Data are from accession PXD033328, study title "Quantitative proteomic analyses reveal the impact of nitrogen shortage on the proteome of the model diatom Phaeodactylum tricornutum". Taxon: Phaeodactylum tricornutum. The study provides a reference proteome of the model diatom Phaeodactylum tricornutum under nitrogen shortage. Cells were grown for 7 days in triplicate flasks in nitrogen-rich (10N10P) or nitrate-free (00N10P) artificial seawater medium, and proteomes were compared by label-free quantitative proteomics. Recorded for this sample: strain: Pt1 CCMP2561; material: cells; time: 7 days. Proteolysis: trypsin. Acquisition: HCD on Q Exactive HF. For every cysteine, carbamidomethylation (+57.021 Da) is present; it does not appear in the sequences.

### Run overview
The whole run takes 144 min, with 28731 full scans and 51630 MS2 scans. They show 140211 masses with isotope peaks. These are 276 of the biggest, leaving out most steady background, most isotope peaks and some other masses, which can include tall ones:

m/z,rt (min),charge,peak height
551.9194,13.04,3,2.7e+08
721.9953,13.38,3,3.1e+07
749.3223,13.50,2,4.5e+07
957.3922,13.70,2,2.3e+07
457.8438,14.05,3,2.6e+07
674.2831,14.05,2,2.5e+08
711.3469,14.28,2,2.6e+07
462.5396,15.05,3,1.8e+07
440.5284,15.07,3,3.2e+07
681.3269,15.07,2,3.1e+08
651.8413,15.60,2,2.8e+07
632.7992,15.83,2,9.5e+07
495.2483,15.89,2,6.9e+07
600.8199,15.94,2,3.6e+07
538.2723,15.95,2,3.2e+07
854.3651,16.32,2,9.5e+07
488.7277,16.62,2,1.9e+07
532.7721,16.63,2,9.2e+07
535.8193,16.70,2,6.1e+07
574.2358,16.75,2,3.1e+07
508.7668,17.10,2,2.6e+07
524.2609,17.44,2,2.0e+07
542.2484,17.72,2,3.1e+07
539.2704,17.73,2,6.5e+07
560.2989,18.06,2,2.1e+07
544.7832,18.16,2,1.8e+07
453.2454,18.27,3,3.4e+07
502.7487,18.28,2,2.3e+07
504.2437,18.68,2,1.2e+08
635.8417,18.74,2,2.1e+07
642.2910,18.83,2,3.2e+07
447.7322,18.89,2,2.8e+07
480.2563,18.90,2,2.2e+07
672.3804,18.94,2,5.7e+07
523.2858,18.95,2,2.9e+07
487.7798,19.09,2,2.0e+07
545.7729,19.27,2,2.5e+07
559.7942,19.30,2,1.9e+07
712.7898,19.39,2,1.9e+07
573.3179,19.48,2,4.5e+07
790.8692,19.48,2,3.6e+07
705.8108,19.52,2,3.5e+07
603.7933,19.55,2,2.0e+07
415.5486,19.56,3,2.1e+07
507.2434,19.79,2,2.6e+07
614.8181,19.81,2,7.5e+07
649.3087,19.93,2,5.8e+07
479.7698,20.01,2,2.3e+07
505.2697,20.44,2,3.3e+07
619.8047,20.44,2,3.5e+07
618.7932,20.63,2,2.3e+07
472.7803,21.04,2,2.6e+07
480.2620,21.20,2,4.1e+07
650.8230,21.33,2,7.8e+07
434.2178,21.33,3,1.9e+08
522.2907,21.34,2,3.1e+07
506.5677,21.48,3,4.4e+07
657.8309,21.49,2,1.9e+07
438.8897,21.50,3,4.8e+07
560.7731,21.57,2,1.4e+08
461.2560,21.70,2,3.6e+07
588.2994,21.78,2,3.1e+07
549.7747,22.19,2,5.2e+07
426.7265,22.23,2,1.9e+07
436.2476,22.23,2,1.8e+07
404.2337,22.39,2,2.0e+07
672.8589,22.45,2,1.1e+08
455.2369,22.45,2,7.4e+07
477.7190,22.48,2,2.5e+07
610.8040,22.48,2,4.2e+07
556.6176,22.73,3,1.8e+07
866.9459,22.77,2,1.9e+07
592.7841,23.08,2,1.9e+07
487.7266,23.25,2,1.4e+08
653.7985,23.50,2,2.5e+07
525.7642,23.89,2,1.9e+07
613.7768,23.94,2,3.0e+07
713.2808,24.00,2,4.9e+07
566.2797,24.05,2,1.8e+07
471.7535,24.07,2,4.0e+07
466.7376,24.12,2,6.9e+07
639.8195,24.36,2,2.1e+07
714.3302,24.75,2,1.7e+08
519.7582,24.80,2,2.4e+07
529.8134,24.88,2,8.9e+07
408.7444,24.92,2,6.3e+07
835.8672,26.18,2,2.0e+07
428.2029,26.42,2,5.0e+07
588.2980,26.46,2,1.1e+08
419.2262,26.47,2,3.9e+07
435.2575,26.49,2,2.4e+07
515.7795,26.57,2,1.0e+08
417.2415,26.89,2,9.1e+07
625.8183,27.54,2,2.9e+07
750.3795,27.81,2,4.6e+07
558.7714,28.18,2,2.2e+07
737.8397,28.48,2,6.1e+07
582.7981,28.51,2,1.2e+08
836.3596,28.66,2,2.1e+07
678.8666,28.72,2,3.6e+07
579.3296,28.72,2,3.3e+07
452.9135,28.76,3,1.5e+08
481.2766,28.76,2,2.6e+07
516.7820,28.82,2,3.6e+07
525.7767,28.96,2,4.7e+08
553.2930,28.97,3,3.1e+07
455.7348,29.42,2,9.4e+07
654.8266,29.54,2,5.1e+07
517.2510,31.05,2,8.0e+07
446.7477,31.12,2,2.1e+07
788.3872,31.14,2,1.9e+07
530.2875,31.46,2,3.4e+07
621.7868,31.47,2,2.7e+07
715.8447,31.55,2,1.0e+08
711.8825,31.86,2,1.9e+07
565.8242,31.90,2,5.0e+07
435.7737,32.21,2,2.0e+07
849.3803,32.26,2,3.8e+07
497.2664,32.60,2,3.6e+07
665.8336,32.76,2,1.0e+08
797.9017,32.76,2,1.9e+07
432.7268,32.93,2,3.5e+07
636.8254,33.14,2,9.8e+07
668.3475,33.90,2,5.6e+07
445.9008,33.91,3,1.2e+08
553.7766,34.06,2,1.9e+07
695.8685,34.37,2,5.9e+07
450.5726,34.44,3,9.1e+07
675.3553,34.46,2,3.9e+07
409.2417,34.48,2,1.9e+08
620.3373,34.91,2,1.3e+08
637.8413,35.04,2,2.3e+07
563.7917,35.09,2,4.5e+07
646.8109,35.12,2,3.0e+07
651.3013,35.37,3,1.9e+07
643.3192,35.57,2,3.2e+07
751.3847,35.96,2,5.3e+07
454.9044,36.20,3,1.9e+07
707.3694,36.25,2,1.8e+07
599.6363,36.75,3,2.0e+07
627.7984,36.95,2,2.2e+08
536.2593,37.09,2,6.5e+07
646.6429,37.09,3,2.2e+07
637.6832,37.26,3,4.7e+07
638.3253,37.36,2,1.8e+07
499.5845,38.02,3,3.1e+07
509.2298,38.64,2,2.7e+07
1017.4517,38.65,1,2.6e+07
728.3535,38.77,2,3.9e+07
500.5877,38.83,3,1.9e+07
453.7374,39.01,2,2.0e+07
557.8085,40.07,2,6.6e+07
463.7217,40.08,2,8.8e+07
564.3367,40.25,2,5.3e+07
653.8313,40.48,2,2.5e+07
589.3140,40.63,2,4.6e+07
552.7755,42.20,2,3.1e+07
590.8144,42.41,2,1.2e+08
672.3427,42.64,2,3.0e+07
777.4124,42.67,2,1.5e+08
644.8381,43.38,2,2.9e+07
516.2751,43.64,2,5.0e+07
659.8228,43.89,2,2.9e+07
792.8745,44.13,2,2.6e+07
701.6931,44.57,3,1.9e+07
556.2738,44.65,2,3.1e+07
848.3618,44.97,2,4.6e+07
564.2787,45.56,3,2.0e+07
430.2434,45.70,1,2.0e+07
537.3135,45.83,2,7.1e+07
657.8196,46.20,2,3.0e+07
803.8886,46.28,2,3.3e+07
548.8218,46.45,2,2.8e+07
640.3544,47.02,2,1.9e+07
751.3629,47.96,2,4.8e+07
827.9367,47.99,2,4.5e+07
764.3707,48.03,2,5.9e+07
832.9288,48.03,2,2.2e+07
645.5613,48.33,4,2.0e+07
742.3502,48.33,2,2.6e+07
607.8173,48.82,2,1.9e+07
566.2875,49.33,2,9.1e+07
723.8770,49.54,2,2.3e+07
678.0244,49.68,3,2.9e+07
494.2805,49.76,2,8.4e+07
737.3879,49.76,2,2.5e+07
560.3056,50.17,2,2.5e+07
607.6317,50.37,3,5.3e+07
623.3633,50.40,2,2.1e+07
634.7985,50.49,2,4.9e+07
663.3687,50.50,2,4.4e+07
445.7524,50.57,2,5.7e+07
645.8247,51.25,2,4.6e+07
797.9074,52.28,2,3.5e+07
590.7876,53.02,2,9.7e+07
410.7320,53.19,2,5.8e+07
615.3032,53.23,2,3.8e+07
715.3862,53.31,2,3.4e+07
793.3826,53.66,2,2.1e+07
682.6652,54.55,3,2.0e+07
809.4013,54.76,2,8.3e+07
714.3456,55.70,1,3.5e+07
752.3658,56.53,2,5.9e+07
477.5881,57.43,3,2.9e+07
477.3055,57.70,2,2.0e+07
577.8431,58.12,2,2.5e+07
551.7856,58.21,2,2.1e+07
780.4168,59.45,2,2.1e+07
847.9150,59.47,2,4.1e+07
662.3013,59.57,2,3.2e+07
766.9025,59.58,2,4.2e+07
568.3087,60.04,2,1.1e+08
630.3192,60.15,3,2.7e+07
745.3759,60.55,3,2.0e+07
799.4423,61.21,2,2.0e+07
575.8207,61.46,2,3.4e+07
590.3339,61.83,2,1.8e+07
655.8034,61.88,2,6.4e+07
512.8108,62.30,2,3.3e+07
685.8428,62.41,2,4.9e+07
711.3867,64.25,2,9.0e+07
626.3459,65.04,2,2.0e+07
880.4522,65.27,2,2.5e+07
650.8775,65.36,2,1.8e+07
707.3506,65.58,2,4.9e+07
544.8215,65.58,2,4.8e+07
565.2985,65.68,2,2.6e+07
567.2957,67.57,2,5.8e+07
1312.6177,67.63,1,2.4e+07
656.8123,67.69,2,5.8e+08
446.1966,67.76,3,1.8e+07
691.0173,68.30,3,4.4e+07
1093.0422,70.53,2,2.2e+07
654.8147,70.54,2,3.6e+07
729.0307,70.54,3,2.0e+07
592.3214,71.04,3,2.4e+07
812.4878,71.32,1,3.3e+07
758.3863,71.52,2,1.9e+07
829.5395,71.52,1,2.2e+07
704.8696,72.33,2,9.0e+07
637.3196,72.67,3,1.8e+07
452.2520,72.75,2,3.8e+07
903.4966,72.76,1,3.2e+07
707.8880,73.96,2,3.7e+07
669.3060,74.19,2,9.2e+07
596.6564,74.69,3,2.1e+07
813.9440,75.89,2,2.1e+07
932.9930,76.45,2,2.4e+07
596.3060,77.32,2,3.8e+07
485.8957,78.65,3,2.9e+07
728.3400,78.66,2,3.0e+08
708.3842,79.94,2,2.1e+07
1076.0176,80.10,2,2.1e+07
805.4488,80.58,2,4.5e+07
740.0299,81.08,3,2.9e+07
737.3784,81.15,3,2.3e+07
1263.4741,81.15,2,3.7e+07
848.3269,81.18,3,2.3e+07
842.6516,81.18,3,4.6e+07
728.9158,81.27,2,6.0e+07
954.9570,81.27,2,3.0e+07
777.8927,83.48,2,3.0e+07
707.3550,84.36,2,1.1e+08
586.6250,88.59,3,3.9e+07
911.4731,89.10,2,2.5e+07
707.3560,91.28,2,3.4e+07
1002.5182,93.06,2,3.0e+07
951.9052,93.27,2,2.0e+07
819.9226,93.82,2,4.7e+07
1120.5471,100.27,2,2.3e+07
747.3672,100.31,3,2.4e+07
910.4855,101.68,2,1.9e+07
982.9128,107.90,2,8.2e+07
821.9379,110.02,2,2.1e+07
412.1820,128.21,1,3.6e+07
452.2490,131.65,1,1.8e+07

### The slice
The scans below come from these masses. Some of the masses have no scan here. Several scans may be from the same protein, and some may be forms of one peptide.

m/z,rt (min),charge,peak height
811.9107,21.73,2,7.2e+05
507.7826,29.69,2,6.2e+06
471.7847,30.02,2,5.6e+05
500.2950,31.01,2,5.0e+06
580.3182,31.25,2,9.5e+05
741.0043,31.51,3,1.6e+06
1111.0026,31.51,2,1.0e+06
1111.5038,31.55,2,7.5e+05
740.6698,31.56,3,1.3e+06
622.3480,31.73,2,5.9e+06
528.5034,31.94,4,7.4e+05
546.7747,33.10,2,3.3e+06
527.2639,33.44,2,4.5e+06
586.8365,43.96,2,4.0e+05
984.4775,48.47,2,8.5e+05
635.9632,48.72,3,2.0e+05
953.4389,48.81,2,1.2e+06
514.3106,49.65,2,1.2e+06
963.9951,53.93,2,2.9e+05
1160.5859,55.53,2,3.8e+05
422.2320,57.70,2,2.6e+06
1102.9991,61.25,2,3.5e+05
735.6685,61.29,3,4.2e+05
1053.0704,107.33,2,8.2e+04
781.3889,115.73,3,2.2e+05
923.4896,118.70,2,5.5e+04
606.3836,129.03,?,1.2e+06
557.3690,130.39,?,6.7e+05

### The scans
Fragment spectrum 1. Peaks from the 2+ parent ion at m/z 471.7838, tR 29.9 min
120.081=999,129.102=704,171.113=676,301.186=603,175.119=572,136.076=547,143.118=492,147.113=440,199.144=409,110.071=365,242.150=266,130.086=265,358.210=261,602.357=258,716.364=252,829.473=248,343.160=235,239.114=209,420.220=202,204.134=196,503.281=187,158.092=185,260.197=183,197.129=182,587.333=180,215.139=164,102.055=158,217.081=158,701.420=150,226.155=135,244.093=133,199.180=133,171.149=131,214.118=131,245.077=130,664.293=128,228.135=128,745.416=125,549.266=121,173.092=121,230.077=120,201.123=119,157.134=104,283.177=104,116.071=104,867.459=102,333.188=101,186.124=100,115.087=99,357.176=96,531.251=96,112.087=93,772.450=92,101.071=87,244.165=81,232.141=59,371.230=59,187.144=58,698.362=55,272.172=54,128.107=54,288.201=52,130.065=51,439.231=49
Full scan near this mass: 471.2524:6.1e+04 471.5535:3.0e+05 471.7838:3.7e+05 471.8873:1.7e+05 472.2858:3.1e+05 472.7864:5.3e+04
Match: LGAVVNEIK
P(correct): 0.99
From: Phenylalanine--tRNA ligase alpha subunit (PTTT1_LOCUS4558, A0A8J9S2H4)
Matched peaks:
- 102.055: immonium E
- 129.102: y1-H2O
- 130.086: y1-NH3
- 143.118: a2
- 147.113: y1
- 171.113: b2
- 228.135: GAV internal
- 242.150: b3
- 260.197: y2
- 343.160: VNE internal
- 357.176: NEI internal
- 371.230: y3-H2O
- 503.281: y4
- 602.357: y5
- 701.420: y6
- 772.450: y7
- 829.473: y8

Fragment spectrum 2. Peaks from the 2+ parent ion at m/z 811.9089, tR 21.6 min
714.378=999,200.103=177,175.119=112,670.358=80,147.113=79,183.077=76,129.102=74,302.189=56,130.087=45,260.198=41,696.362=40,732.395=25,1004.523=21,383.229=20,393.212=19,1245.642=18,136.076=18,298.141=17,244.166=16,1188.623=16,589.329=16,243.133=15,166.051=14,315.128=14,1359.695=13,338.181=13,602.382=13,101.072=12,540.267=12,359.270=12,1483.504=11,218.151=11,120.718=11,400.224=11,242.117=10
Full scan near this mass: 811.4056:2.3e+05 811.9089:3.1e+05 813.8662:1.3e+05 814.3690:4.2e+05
Match: AQLGTM[Oxidation]TGDEKDVLK selected as M+1
P(correct): 0.90
From: EH domain-containing protein (PHATRDRAFT_42442, B7FRA9)
Matched peaks:
- 101.072: immonium Q
- 129.102: y1-H2O
- 130.087: y1-NH3
- 147.113: y1
- 183.077: b2-NH3
- 200.103: b2
- 260.198: y2
- 359.270: y3
- 602.382: y5
- 1004.523: y9
- 1245.642: y12-CH4SO

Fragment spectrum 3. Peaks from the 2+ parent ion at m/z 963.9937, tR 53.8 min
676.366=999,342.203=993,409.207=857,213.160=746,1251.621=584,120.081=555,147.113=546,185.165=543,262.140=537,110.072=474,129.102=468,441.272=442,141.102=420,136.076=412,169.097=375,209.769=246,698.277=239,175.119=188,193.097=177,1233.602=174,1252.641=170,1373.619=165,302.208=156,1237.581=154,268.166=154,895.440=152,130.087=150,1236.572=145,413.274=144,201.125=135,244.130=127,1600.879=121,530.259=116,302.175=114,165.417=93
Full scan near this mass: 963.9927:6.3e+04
Match: LVEVIHTDQTDPAVFDK
P(correct): 0.99
From: 3-hydroxybutyryl-CoA dehydrogenase (PTTT1_LOCUS20315, A0A8J9TBS3)
Matched peaks:
- 110.072: immonium H
- 120.081: immonium F
- 129.102: y1-H2O
- 130.087: y1-NH3
- 141.102: PA-CO internal
- 147.113: y1
- 169.097: PA internal
- 185.165: a2
- 213.160: b2
- 244.130: y2-H2O
- 262.140: y2
- 268.166: PAV internal
- 342.203: b3
- 409.207: y3
- 413.274: a4
- 441.272: b4
- 530.259: PAVFD internal
- 676.366: y6
- 1233.602: b11-H2O
- 1236.572: y11
- 1237.581: y11 isotope
- 1251.621: b11

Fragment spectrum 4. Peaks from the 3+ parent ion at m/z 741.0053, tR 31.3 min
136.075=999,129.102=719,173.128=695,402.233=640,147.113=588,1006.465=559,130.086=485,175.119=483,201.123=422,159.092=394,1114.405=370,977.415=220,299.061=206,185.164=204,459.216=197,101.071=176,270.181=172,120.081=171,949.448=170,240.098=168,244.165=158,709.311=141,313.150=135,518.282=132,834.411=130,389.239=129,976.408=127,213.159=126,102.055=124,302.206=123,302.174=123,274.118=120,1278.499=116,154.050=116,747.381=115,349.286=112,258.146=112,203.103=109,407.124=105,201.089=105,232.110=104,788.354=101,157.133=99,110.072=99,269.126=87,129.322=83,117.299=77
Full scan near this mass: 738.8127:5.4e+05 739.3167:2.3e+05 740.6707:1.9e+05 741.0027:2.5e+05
Match: TTQQLASSYSM[Oxidation]GDSTQELEK selected as M+1
P(correct): 0.90
From: EH domain-containing protein (PHATRDRAFT_42442, B7FRA9)
Matched peaks:
- 101.071: immonium Q
- 102.055: immonium E
- 129.102: y1-H2O
- 130.086: y1-NH3
- 136.075: immonium Y
- 147.113: y1
- 203.103: b2
- 258.146: y2-H2O
- 313.150: b3-H2O
- 389.239: y3
- 407.124: SM[Oxidation]GD internal
- 459.216: b4
- 518.282: y4
- 747.381: y6
- 834.411: y7
- 949.448: y8
- 1006.465: y9

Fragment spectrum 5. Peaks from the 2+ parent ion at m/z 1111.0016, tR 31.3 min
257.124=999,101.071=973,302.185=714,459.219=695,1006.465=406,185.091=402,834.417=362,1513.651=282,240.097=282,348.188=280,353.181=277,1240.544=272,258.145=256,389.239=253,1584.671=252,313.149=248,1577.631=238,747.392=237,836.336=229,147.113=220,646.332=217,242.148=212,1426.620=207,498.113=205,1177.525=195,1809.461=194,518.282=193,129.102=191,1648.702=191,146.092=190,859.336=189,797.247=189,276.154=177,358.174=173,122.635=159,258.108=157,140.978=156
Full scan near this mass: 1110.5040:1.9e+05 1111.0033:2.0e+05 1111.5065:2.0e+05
Match: TTQQLASSYSM[Oxidation]GDSTQELEK selected as M+1
P(correct): 0.99
From: EH domain-containing protein (PHATRDRAFT_42442, B7FRA9)
Matched peaks:
- 101.071: immonium Q
- 129.102: y1-H2O
- 147.113: y1
- 185.091: b2-H2O
- 258.145: y2-H2O
- 276.154: y2
- 313.149: b3-H2O
- 358.174: TQQ internal
- 389.239: y3
- 459.219: b4
- 518.282: y4
- 646.332: y5
- 747.392: y6
- 834.417: y7
- 1006.465: y9
- 1240.544: y11
- 1648.702: y15

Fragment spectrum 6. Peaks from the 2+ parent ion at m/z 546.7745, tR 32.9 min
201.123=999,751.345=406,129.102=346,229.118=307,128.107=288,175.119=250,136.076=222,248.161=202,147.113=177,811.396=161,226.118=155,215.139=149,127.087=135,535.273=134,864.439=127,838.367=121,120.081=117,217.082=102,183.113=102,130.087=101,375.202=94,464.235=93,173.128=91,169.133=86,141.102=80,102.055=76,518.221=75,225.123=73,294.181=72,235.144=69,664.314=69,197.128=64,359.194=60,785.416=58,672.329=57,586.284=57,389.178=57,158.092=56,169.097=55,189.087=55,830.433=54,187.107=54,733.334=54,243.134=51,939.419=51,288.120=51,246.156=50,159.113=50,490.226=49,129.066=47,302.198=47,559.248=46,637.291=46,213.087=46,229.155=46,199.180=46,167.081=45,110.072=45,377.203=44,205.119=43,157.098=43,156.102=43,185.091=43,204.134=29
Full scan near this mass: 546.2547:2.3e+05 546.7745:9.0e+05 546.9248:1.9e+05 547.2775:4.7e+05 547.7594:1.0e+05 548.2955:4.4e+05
Match: DLISEASETK
P(correct): 0.99
From: EH domain-containing protein (PHATRDRAFT_42442, B7FRA9)
Matched peaks:
- 102.055: immonium E
- 129.102: y1-H2O
- 130.087: y1-NH3
- 147.113: y1
- 201.123: a2
- 229.118: b2
- 248.161: y2
- 288.120: SEA internal
- 359.194: y3-H2O
- 377.203: y3
- 464.235: y4
- 535.273: y5
- 664.314: y6
- 733.334: y7-H2O
- 751.345: y7
- 864.439: y8

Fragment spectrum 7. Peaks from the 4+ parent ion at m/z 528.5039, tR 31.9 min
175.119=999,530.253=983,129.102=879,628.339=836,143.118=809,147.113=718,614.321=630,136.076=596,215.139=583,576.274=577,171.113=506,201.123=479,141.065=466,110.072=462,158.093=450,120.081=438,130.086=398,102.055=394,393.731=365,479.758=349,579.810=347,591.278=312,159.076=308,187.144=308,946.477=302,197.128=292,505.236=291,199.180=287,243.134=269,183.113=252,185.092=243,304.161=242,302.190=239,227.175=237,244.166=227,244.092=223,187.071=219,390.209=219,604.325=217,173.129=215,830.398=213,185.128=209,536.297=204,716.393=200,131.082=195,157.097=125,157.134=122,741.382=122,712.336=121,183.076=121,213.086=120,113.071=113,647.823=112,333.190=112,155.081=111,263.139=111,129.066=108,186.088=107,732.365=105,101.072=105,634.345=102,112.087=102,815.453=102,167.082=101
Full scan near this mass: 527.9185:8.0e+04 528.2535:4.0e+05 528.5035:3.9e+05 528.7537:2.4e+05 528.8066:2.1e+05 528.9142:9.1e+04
Match: NADDHNSTPSIGDVNELRR selected as M+1
P(correct): 0.85
From: EH domain-containing protein (PHATRDRAFT_42442, B7FRA9)
Matched peaks:
- 102.055: immonium E
- 110.072: immonium H
- 112.087: immonium R-NH3
- 158.093: a2
- 175.119: y1
- 186.088: b2
- 393.731: y6 2+
- 479.758: y8 2+
- 536.297: y9 2+
- 579.810: y10 2+
- 628.339: y11 2+

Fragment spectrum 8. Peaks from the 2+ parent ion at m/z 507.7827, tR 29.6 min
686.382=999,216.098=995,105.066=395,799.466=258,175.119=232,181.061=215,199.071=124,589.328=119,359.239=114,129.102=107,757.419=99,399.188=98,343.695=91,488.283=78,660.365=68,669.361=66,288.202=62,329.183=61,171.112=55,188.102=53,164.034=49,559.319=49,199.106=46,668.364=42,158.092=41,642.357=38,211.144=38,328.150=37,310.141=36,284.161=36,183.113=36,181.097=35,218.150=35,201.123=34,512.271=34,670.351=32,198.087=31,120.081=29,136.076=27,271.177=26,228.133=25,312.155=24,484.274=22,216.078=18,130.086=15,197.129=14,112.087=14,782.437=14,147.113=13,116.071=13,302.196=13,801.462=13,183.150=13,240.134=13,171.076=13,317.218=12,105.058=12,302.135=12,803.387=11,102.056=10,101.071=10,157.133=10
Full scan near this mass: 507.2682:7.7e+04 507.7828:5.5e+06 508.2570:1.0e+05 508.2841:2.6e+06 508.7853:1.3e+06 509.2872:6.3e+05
Match: SQLPTEALR
P(correct): 0.99
From: EH domain-containing protein (PHATRDRAFT_42442, B7FRA9)
Matched peaks:
- 101.071: immonium Q
- 102.056: immonium E
- 112.087: immonium R-NH3
- 158.092: y1-NH3
- 171.112: PT-CO internal
- 175.119: y1
- 181.097: PT-H2O internal
- 183.150: LP-CO internal
- 188.102: a2
- 198.087: b2-H2O
- 199.071: b2-NH3
- 199.106: PT internal
- 211.144: LP internal
- 216.098: b2
- 271.177: y2-NH3
- 288.202: y2
- 302.135: TEA internal
- 310.141: PTE-H2O internal
- 312.155: b3-NH3
- 328.150: PTE internal
- 329.183: b3
- 343.695: y6 2+
- 359.239: y3
- 399.188: PTEA internal
- 488.283: y4
- 512.271: PTEAL internal
- 589.328: y5
- 669.361: y6-NH3
- 686.382: y6
- 782.437: y7-NH3
- 799.466: y7

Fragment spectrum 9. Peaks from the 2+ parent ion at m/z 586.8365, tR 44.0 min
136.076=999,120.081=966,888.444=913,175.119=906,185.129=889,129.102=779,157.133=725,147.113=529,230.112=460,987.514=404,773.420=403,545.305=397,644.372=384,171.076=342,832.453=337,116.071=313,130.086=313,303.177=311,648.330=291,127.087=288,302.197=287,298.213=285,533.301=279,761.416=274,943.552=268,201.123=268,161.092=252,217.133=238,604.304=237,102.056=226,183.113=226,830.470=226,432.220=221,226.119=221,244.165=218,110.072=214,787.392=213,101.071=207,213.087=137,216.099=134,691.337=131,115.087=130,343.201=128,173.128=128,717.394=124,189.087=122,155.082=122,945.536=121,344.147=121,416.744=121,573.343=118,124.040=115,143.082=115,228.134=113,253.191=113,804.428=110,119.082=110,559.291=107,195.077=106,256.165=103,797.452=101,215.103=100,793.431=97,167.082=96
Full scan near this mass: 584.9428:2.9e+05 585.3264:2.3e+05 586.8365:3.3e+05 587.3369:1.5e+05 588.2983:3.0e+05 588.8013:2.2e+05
Match: TQLLIGGESVR
P(correct): 0.85
From: RNA helicase (PTTT1_LOCUS8624, A0A8J9S1D9)
Matched peaks:
- 101.071: immonium Q
- 102.056: immonium E
- 175.119: y1
- 213.087: b2-NH3
- 230.112: b2
- 343.201: b3
- 604.304: y6
- 717.394: y7
- 830.470: y8
- 943.552: y9

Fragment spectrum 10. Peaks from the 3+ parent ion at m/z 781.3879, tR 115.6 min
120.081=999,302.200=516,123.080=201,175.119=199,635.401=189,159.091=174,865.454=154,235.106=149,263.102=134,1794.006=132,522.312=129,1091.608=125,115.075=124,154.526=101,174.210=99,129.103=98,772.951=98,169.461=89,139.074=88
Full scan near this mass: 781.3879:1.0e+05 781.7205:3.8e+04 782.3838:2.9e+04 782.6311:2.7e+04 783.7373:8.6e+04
Match: FDLGEGNTEWTLLDDLPIHR selected as M+1
P(correct): 0.90
From: Kelch repeat protein (PHATRDRAFT_49881, B7GC67)
Matched peaks:
- 120.081: immonium F
- 159.091: immonium W
- 175.119: y1
- 235.106: a2
- 263.102: b2
- 522.312: y4
- 635.401: y5
- 865.454: y7
- 1091.608: y9

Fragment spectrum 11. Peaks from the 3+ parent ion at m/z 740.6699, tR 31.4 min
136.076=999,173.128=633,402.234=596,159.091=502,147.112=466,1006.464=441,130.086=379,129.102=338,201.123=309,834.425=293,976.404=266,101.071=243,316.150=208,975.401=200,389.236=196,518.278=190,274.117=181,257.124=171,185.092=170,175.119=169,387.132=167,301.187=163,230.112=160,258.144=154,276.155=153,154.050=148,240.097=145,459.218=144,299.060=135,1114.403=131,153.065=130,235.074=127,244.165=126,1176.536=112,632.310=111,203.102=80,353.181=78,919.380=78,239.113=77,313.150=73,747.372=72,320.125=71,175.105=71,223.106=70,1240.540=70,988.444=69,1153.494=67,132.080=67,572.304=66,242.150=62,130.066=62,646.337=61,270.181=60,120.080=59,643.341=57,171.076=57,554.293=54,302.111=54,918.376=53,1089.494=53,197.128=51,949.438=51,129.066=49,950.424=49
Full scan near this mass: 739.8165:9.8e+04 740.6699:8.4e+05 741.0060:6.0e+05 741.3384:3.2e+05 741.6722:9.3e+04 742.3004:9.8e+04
Match: TTQQLASSYSM[Oxidation]GDSTQELEK
P(correct): 0.99
From: EH domain-containing protein (PHATRDRAFT_42442, B7FRA9)
Matched peaks:
- 101.071: immonium Q
- 129.102: y1-H2O
- 130.066: y2-NH3 2+
- 130.086: y1-NH3
- 136.076: immonium Y
- 147.112: y1
- 175.105: a2
- 185.092: b2-H2O
- 203.102: b2
- 230.112: TQ internal
- 235.074: SM[Oxidation] internal
- 242.150: QL internal
- 257.124: QQ internal
- 258.144: y2-H2O
- 276.155: y2
- 313.150: b3-H2O
- 389.236: y3
- 459.218: b4
- 518.278: y4
- 554.293: b5-H2O
- 572.304: b5
- 643.341: b6
- 646.337: y5
- 834.425: y7
- 949.438: y8
- 988.444: y9-H2O
- 1006.464: y9
- 1089.494: y10-CH4SO
- 1153.494: y10
- 1176.536: y11-CH4SO
- 1240.540: y11

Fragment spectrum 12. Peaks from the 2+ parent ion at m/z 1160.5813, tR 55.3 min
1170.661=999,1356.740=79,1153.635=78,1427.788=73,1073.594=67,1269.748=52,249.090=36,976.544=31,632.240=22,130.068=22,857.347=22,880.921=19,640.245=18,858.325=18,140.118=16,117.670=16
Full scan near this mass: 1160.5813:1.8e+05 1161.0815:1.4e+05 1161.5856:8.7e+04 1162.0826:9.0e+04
Match: TM[Oxidation]TNDAGSVASVPPPPVISGGPPR
P(correct): 0.90
From: EH domain-containing protein (PHATRDRAFT_42442, B7FRA9)
Matched peaks:
- 249.090: b2
- 632.240: b6-H2O
- 976.544: y10
- 1073.594: y11
- 1153.635: y12-NH3
- 1170.661: y12
- 1269.748: y13
- 1356.740: y14
- 1427.788: y15

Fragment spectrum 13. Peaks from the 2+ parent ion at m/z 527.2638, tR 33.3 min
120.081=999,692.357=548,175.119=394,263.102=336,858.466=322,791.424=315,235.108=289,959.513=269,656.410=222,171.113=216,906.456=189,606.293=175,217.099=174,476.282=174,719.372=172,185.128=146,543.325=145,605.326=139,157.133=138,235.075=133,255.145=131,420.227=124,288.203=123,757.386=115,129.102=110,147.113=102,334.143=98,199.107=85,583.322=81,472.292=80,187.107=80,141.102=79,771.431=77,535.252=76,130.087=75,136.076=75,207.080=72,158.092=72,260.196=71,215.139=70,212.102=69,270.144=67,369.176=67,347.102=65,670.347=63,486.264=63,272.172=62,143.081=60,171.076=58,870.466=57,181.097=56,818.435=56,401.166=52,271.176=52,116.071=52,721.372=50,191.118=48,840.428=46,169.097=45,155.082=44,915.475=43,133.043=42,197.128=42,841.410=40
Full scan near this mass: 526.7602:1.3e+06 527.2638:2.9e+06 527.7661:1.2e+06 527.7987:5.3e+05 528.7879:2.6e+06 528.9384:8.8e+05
Match: FDVSESTIR
P(correct): 0.99
From: Kelch repeat protein (PHATRDRAFT_49881, B7GC67)
Matched peaks:
- 120.081: immonium F
- 158.092: y1-NH3
- 169.097: VS-H2O internal
- 175.119: y1
- 187.107: VS internal
- 197.128: TI-H2O internal
- 215.139: TI internal
- 235.108: a2
- 263.102: b2
- 271.176: y2-NH3
- 288.203: y2
- 476.282: y4
- 605.326: y5
- 692.357: y6
- 791.424: y7
- 906.456: y8

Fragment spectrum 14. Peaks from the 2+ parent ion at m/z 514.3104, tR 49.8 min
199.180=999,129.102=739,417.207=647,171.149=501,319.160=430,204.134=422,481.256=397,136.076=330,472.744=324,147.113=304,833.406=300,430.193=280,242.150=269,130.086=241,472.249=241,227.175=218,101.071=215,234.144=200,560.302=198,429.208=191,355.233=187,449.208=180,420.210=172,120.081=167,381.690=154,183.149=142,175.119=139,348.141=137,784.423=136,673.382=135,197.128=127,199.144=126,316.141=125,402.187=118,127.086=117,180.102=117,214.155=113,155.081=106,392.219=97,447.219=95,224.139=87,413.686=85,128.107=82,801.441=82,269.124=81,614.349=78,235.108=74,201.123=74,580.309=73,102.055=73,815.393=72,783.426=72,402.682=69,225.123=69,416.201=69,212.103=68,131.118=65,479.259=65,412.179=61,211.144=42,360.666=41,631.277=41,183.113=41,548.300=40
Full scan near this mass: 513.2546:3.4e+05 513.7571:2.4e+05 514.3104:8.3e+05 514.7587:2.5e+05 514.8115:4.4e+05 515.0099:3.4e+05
Match: LIQLLQN[Deamidated]GK
P(correct): 0.99
From: EH domain-containing protein (PHATRDRAFT_42442, B7FRA9)
Matched peaks:
- 101.071: immonium Q
- 129.102: y1-H2O
- 130.086: y1-NH3
- 147.113: y1
- 199.180: a2
- 204.134: y2
- 227.175: b2
- 319.160: y3
- 355.233: b3
- 429.208: y4-H2O
- 430.193: y4-NH3
- 447.219: y4
- 560.302: y5
- 673.382: y6
- 784.423: y7-NH3
- 801.441: y7

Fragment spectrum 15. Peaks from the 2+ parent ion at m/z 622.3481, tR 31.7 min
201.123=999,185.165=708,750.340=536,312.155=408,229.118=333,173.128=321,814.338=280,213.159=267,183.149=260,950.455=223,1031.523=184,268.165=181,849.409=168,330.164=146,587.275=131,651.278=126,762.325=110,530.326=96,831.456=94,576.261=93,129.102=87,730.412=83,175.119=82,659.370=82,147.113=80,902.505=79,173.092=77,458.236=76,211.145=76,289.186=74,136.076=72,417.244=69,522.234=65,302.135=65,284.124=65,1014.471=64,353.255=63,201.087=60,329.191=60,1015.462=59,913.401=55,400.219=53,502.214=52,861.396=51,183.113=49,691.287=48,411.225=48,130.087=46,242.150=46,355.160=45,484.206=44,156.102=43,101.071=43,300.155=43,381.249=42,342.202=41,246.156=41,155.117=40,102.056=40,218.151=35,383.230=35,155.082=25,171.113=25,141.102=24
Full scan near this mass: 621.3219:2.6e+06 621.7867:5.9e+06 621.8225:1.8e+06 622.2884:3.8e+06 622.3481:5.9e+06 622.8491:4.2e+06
Match: LVEATAELQAAK
P(correct): 0.99
From: EH domain-containing protein (PHATRDRAFT_42442, B7FRA9)
Matched peaks:
- 101.071: immonium Q
- 102.056: immonium E
- 129.102: y1-H2O
- 130.087: y1-NH3
- 147.113: y1
- 185.165: a2
- 201.123: y2-NH3
- 213.159: b2
- 218.151: y2
- 284.124: EAT-H2O internal
- 289.186: y3
- 300.155: VEA internal
- 302.135: EAT internal
- 342.202: b3
- 400.219: y4-NH3
- 417.244: y4
- 530.326: y5
- 659.370: y6
- 730.412: y7
- 831.456: y8
- 902.505: y9
- 1031.523: y10
Looks chimeric with: DITVYEEM[Oxidation]AR/2 at m/z 621.79, with y1 175.119, b2 229.118, y2 246.156, b3 330.164, y4 522.234, y5 651.278, y6 814.338, y7 913.401

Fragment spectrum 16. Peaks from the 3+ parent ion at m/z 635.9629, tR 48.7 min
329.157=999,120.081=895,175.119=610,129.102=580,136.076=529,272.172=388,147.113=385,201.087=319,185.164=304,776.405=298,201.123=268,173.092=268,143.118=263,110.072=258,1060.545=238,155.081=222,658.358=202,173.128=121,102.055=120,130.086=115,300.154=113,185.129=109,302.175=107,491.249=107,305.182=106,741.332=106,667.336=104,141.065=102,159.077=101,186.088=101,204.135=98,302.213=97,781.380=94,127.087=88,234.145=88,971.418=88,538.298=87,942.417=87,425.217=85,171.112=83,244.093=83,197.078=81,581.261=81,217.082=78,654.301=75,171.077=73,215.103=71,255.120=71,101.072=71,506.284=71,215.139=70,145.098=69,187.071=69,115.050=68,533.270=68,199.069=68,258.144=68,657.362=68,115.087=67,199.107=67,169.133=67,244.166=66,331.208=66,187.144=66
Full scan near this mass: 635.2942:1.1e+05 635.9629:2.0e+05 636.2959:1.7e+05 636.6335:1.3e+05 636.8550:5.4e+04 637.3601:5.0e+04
Match: EAVLSTDTFNSSYGEASK
P(correct): 0.99
From: EH domain-containing protein (PHATRDRAFT_42442, B7FRA9)
Matched peaks:
- 102.055: a1
- 120.081: immonium F
- 129.102: y1-H2O
- 130.086: y1-NH3
- 136.076: immonium Y
- 147.113: y1
- 173.092: a2
- 201.087: b2
- 234.145: y2
- 300.154: b3
- 305.182: y3
- 491.249: y5
- 654.301: y6
- 741.332: y7
- 942.417: y9

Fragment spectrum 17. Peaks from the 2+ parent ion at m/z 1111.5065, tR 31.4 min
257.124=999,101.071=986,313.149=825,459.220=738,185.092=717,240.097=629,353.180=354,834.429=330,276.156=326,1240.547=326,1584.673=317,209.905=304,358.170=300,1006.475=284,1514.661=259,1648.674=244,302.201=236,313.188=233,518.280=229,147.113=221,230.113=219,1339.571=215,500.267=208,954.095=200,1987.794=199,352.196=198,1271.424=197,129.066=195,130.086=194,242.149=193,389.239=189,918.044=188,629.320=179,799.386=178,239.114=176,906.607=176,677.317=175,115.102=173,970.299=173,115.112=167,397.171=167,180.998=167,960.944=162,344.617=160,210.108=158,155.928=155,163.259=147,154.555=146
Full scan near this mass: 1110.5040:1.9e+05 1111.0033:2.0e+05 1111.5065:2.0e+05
Match: TTQQLASSYSM[Oxidation]GDSTQELEK selected as M+2
P(correct): 0.90
From: EH domain-containing protein (PHATRDRAFT_42442, B7FRA9)
Matched peaks:
- 101.071: immonium Q
- 130.086: y1-NH3
- 147.113: y1
- 185.092: b2-H2O
- 276.156: y2
- 313.149: b3-H2O
- 313.188: QLA internal
- 389.239: y3
- 459.220: b4
- 500.267: y4-H2O
- 518.280: y4
- 629.320: y5-NH3
- 799.386: b8-H2O
- 834.429: y7
- 1006.475: y9
- 1240.547: y11
- 1648.674: y15

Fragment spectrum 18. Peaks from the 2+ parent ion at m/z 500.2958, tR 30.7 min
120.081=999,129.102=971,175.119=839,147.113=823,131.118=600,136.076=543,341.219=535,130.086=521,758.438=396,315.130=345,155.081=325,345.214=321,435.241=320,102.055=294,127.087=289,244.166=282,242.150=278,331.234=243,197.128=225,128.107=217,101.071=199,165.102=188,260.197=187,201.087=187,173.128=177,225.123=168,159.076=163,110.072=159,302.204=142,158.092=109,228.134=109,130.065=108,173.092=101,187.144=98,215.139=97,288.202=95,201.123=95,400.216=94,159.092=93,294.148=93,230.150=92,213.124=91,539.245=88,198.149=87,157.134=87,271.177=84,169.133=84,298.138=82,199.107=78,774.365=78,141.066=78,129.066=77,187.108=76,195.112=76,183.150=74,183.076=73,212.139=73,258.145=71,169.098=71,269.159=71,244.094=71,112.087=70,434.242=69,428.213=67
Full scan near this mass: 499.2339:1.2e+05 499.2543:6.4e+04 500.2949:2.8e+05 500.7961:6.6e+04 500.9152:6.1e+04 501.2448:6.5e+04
Match: LQAENIALK
P(correct): 0.95
From: EH domain-containing protein (PHATRDRAFT_42442, B7FRA9)
Matched peaks:
- 101.071: immonium Q
- 102.055: immonium E
- 129.102: y1-H2O
- 130.086: y1-NH3
- 147.113: y1
- 225.123: b2-NH3
- 242.150: b2
- 260.197: y2
- 315.130: AEN internal
- 331.234: y3
- 428.213: AENI internal
- 435.241: y8-NH3 2+
- 539.245: b5-NH3
- 758.438: y7

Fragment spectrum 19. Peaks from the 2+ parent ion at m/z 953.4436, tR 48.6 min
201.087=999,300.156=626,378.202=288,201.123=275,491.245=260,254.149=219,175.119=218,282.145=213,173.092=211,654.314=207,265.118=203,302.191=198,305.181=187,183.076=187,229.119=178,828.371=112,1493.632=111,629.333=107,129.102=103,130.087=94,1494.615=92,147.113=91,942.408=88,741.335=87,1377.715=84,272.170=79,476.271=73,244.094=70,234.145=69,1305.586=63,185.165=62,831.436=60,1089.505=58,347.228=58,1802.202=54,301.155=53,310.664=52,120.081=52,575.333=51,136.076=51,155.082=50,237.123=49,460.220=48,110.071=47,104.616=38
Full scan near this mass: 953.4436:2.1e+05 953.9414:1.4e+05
The same neutral mass as scan 16, at another charge and at about the same time. Shared peaks include scan 16's b3, y1, y2, y3, y5, y6, y7 and y9.
Match: EAVLSTDTFNSSYGEASK
P(correct): 0.99
From: EH domain-containing protein (PHATRDRAFT_42442, B7FRA9)
Matched peaks:
- 120.081: immonium F
- 129.102: y1-H2O
- 130.087: y1-NH3
- 136.076: immonium Y
- 147.113: y1
- 173.092: a2
- 183.076: b2-H2O
- 201.087: b2
- 201.123: LS internal
- 234.145: y2
- 282.145: b3-H2O
- 300.156: b3
- 305.181: y3
- 491.245: y5
- 654.314: y6
- 741.335: y7
- 828.371: y8
- 942.408: y9
- 1493.632: y14

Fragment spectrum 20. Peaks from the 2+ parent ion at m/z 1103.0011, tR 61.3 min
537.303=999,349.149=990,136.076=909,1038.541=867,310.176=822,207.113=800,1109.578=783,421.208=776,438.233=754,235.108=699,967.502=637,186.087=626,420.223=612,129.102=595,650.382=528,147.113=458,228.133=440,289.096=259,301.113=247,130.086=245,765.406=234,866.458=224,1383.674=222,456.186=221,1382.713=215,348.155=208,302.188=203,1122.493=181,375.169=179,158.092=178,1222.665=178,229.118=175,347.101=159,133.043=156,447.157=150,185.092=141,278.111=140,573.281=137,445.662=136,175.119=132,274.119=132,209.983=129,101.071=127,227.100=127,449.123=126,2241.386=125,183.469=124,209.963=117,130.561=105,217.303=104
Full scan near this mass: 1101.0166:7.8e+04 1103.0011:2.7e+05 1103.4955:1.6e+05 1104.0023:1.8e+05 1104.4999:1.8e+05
Match: AYNADCQCLAATTDIVQYK
P(correct): 0.99
From: Kelch repeat protein (PHATRDRAFT_49881, B7GC67)
Matched peaks:
- 101.071: immonium Q
- 129.102: y1-H2O
- 130.086: y1-NH3
- 133.043: immonium C(cam)
- 136.076: immonium Y
- 147.113: y1
- 158.092: NA-CO internal
- 186.087: NA internal
- 207.113: a2
- 228.133: VQ internal
- 229.118: DI internal
- 235.108: b2
- 274.119: CL internal
- 278.111: YN internal
- 289.096: CQ internal
- 301.113: NAD internal
- 310.176: y2
- 347.101: ADC internal
- 349.149: b3
- 420.223: y3-H2O
- 421.208: y3-NH3
- 438.233: y3
- 449.123: CQC internal
- 537.303: y4
- 650.382: y5
- 765.406: y6
- 866.458: y7
- 967.502: y8
- 1038.541: y9
- 1109.578: y10
- 1222.665: y11
- 1382.713: y12

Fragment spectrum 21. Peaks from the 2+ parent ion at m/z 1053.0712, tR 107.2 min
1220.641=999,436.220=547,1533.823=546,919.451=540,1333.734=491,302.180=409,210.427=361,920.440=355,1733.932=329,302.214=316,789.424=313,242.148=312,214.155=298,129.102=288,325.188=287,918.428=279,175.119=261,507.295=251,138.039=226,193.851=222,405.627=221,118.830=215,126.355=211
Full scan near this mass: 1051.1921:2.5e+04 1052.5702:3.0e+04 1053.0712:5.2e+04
Match: QLGATVAEISTLSNELTTVR selected as M+2
P(correct): 0.90
From: EH domain-containing protein (PHATRDRAFT_42442, B7FRA9)
Matched peaks:
- 175.119: y1
- 214.155: a2
- 242.148: b2
- 1220.641: y11
- 1333.734: y12
- 1533.823: y14
- 1733.932: y16

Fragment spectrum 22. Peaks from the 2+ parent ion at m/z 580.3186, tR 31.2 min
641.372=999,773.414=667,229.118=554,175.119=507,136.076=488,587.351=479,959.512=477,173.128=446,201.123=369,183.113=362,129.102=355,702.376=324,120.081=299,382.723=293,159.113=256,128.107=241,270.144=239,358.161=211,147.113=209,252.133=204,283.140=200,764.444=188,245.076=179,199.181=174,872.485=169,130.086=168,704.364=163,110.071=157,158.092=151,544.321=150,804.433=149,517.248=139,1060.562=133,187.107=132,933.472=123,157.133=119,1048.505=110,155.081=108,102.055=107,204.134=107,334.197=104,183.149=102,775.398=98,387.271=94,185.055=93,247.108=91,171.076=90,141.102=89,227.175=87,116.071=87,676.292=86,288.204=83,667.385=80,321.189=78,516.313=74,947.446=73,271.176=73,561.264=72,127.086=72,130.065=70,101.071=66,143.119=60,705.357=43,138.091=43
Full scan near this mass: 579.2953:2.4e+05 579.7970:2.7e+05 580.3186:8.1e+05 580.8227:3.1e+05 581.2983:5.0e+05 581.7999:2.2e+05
Match: VTSVADAEVIR
P(correct): 0.99
From: Phenylalanine--tRNA ligase alpha subunit (PTTT1_LOCUS4558, A0A8J9S2H4)
Matched peaks:
- 102.055: immonium E
- 158.092: y1-NH3
- 173.128: a2
- 175.119: y1
- 183.113: b2-H2O
- 201.123: b2
- 270.144: b3-H2O
- 271.176: y2-NH3
- 288.204: y2
- 387.271: y3
- 516.313: y4
- 587.351: y5
- 702.376: y6
- 773.414: y7
- 872.485: y8
- 959.512: y9
- 1060.562: y10
Looks chimeric with: LDEYPGQLAR/2 at m/z 581.30, with b2 229.118, b3 358.161, y5 544.321, y6 641.372, y7 804.433, y8 933.472, y9 1048.505

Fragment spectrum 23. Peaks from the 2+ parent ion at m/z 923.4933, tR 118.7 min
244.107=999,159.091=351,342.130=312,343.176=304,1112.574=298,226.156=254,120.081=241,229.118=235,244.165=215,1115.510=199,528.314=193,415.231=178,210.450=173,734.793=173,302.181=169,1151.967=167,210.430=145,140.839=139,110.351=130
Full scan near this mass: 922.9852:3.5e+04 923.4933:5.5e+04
Match: GWVELFPDEPAFVLPK selected as M+2
P(correct): 0.40
From: 3-hydroxybutyryl-CoA dehydrogenase (PTTT1_LOCUS20315, A0A8J9TBS3), if the peptide is right
Matched peaks:
- 120.081: immonium F
- 159.091: immonium W
- 226.156: y2-H2O
- 229.118: VE internal
- 244.107: b2
- 244.165: y2
- 342.130: PDE internal
- 343.176: b3
- 415.231: PAFV internal
- 528.314: PAFVL internal

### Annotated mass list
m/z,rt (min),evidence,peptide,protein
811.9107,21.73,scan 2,AQLGTM[Oxidation]TGDEKDVLK selected as M+1,EH domain-containing protein (B7FRA9)
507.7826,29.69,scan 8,SQLPTEALR,EH domain-containing protein (B7FRA9)
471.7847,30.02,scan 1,LGAVVNEIK,Phenylalanine--tRNA ligase alpha subunit (A0A8J9S2H4)
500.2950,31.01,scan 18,LQAENIALK,EH domain-containing protein (B7FRA9)
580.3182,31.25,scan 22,VTSVADAEVIR,Phenylalanine--tRNA ligase alpha subunit (A0A8J9S2H4)
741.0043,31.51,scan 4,TTQQLASSYSM[Oxidation]GDSTQELEK selected as M+1,EH domain-containing protein (B7FRA9)
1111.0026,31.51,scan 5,TTQQLASSYSM[Oxidation]GDSTQELEK selected as M+1,EH domain-containing protein (B7FRA9)
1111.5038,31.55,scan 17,TTQQLASSYSM[Oxidation]GDSTQELEK selected as M+2,EH domain-containing protein (B7FRA9)
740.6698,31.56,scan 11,TTQQLASSYSM[Oxidation]GDSTQELEK,EH domain-containing protein (B7FRA9)
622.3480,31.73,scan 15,LVEATAELQAAK,EH domain-containing protein (B7FRA9)
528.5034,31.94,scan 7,NADDHNSTPSIGDVNELRR selected as M+1,EH domain-containing protein (B7FRA9)
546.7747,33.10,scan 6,DLISEASETK,EH domain-containing protein (B7FRA9)
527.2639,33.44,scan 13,FDVSESTIR,Kelch repeat protein (B7GC67)
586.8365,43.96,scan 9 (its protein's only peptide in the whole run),TQLLIGGESVR,RNA helicase (A0A8J9S1D9) (rests on one peptide)
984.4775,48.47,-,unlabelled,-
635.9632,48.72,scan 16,EAVLSTDTFNSSYGEASK,EH domain-containing protein (B7FRA9)
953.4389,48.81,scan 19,EAVLSTDTFNSSYGEASK,EH domain-containing protein (B7FRA9)
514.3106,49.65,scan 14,LIQLLQN[Deamidated]GK,EH domain-containing protein (B7FRA9)
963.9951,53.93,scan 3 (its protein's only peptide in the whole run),LVEVIHTDQTDPAVFDK,3-hydroxybutyryl-CoA dehydrogenase (A0A8J9TBS3) (rests on one peptide)
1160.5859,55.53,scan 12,TM[Oxidation]TNDAGSVASVPPPPVISGGPPR,EH domain-containing protein (B7FRA9)
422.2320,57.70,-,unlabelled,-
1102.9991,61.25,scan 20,AYNADCQCLAATTDIVQYK,Kelch repeat protein (B7GC67)
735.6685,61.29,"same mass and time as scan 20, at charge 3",AYNADCQCLAATTDIVQYK,Kelch repeat protein (B7GC67)
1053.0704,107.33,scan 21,QLGATVAEISTLSNELTTVR selected as M+2,EH domain-containing protein (B7FRA9)
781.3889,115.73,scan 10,FDLGEGNTEWTLLDDLPIHR selected as M+1,Kelch repeat protein (B7GC67)
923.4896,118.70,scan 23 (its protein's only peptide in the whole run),GWVELFPDEPAFVLPK selected as M+2 (only a guess),"3-hydroxybutyryl-CoA dehydrogenase (A0A8J9TBS3), if the peptide is right (rests on one peptide)"
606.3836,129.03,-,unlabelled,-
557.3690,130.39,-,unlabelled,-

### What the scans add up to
- Scans 1 and 22: 2 peptides of Phenylalanine--tRNA ligase alpha subunit (PTTT1_LOCUS4558, A0A8J9S2H4). These scans cover residues 31-41 and 69-77 of its 349 residues.
- Scans 2, 4, 5, 6, 7, 8, 11, 12, 14, 15, 16, 17, 18, 19 and 21: 11 peptides of EH domain-containing protein (PHATRDRAFT_42442, B7FRA9). These scans cover residues 49-57, 82-90, 333-356, 482-501, 509-552, 562-573, 581-590, 680-697 and 771-789 of its 980 residues.
- Scans 10, 13 and 20: 3 peptides of Kelch repeat protein (PHATRDRAFT_49881, B7GC67). These scans cover residues 107-115, 330-349 and 371-389 of its 423 residues.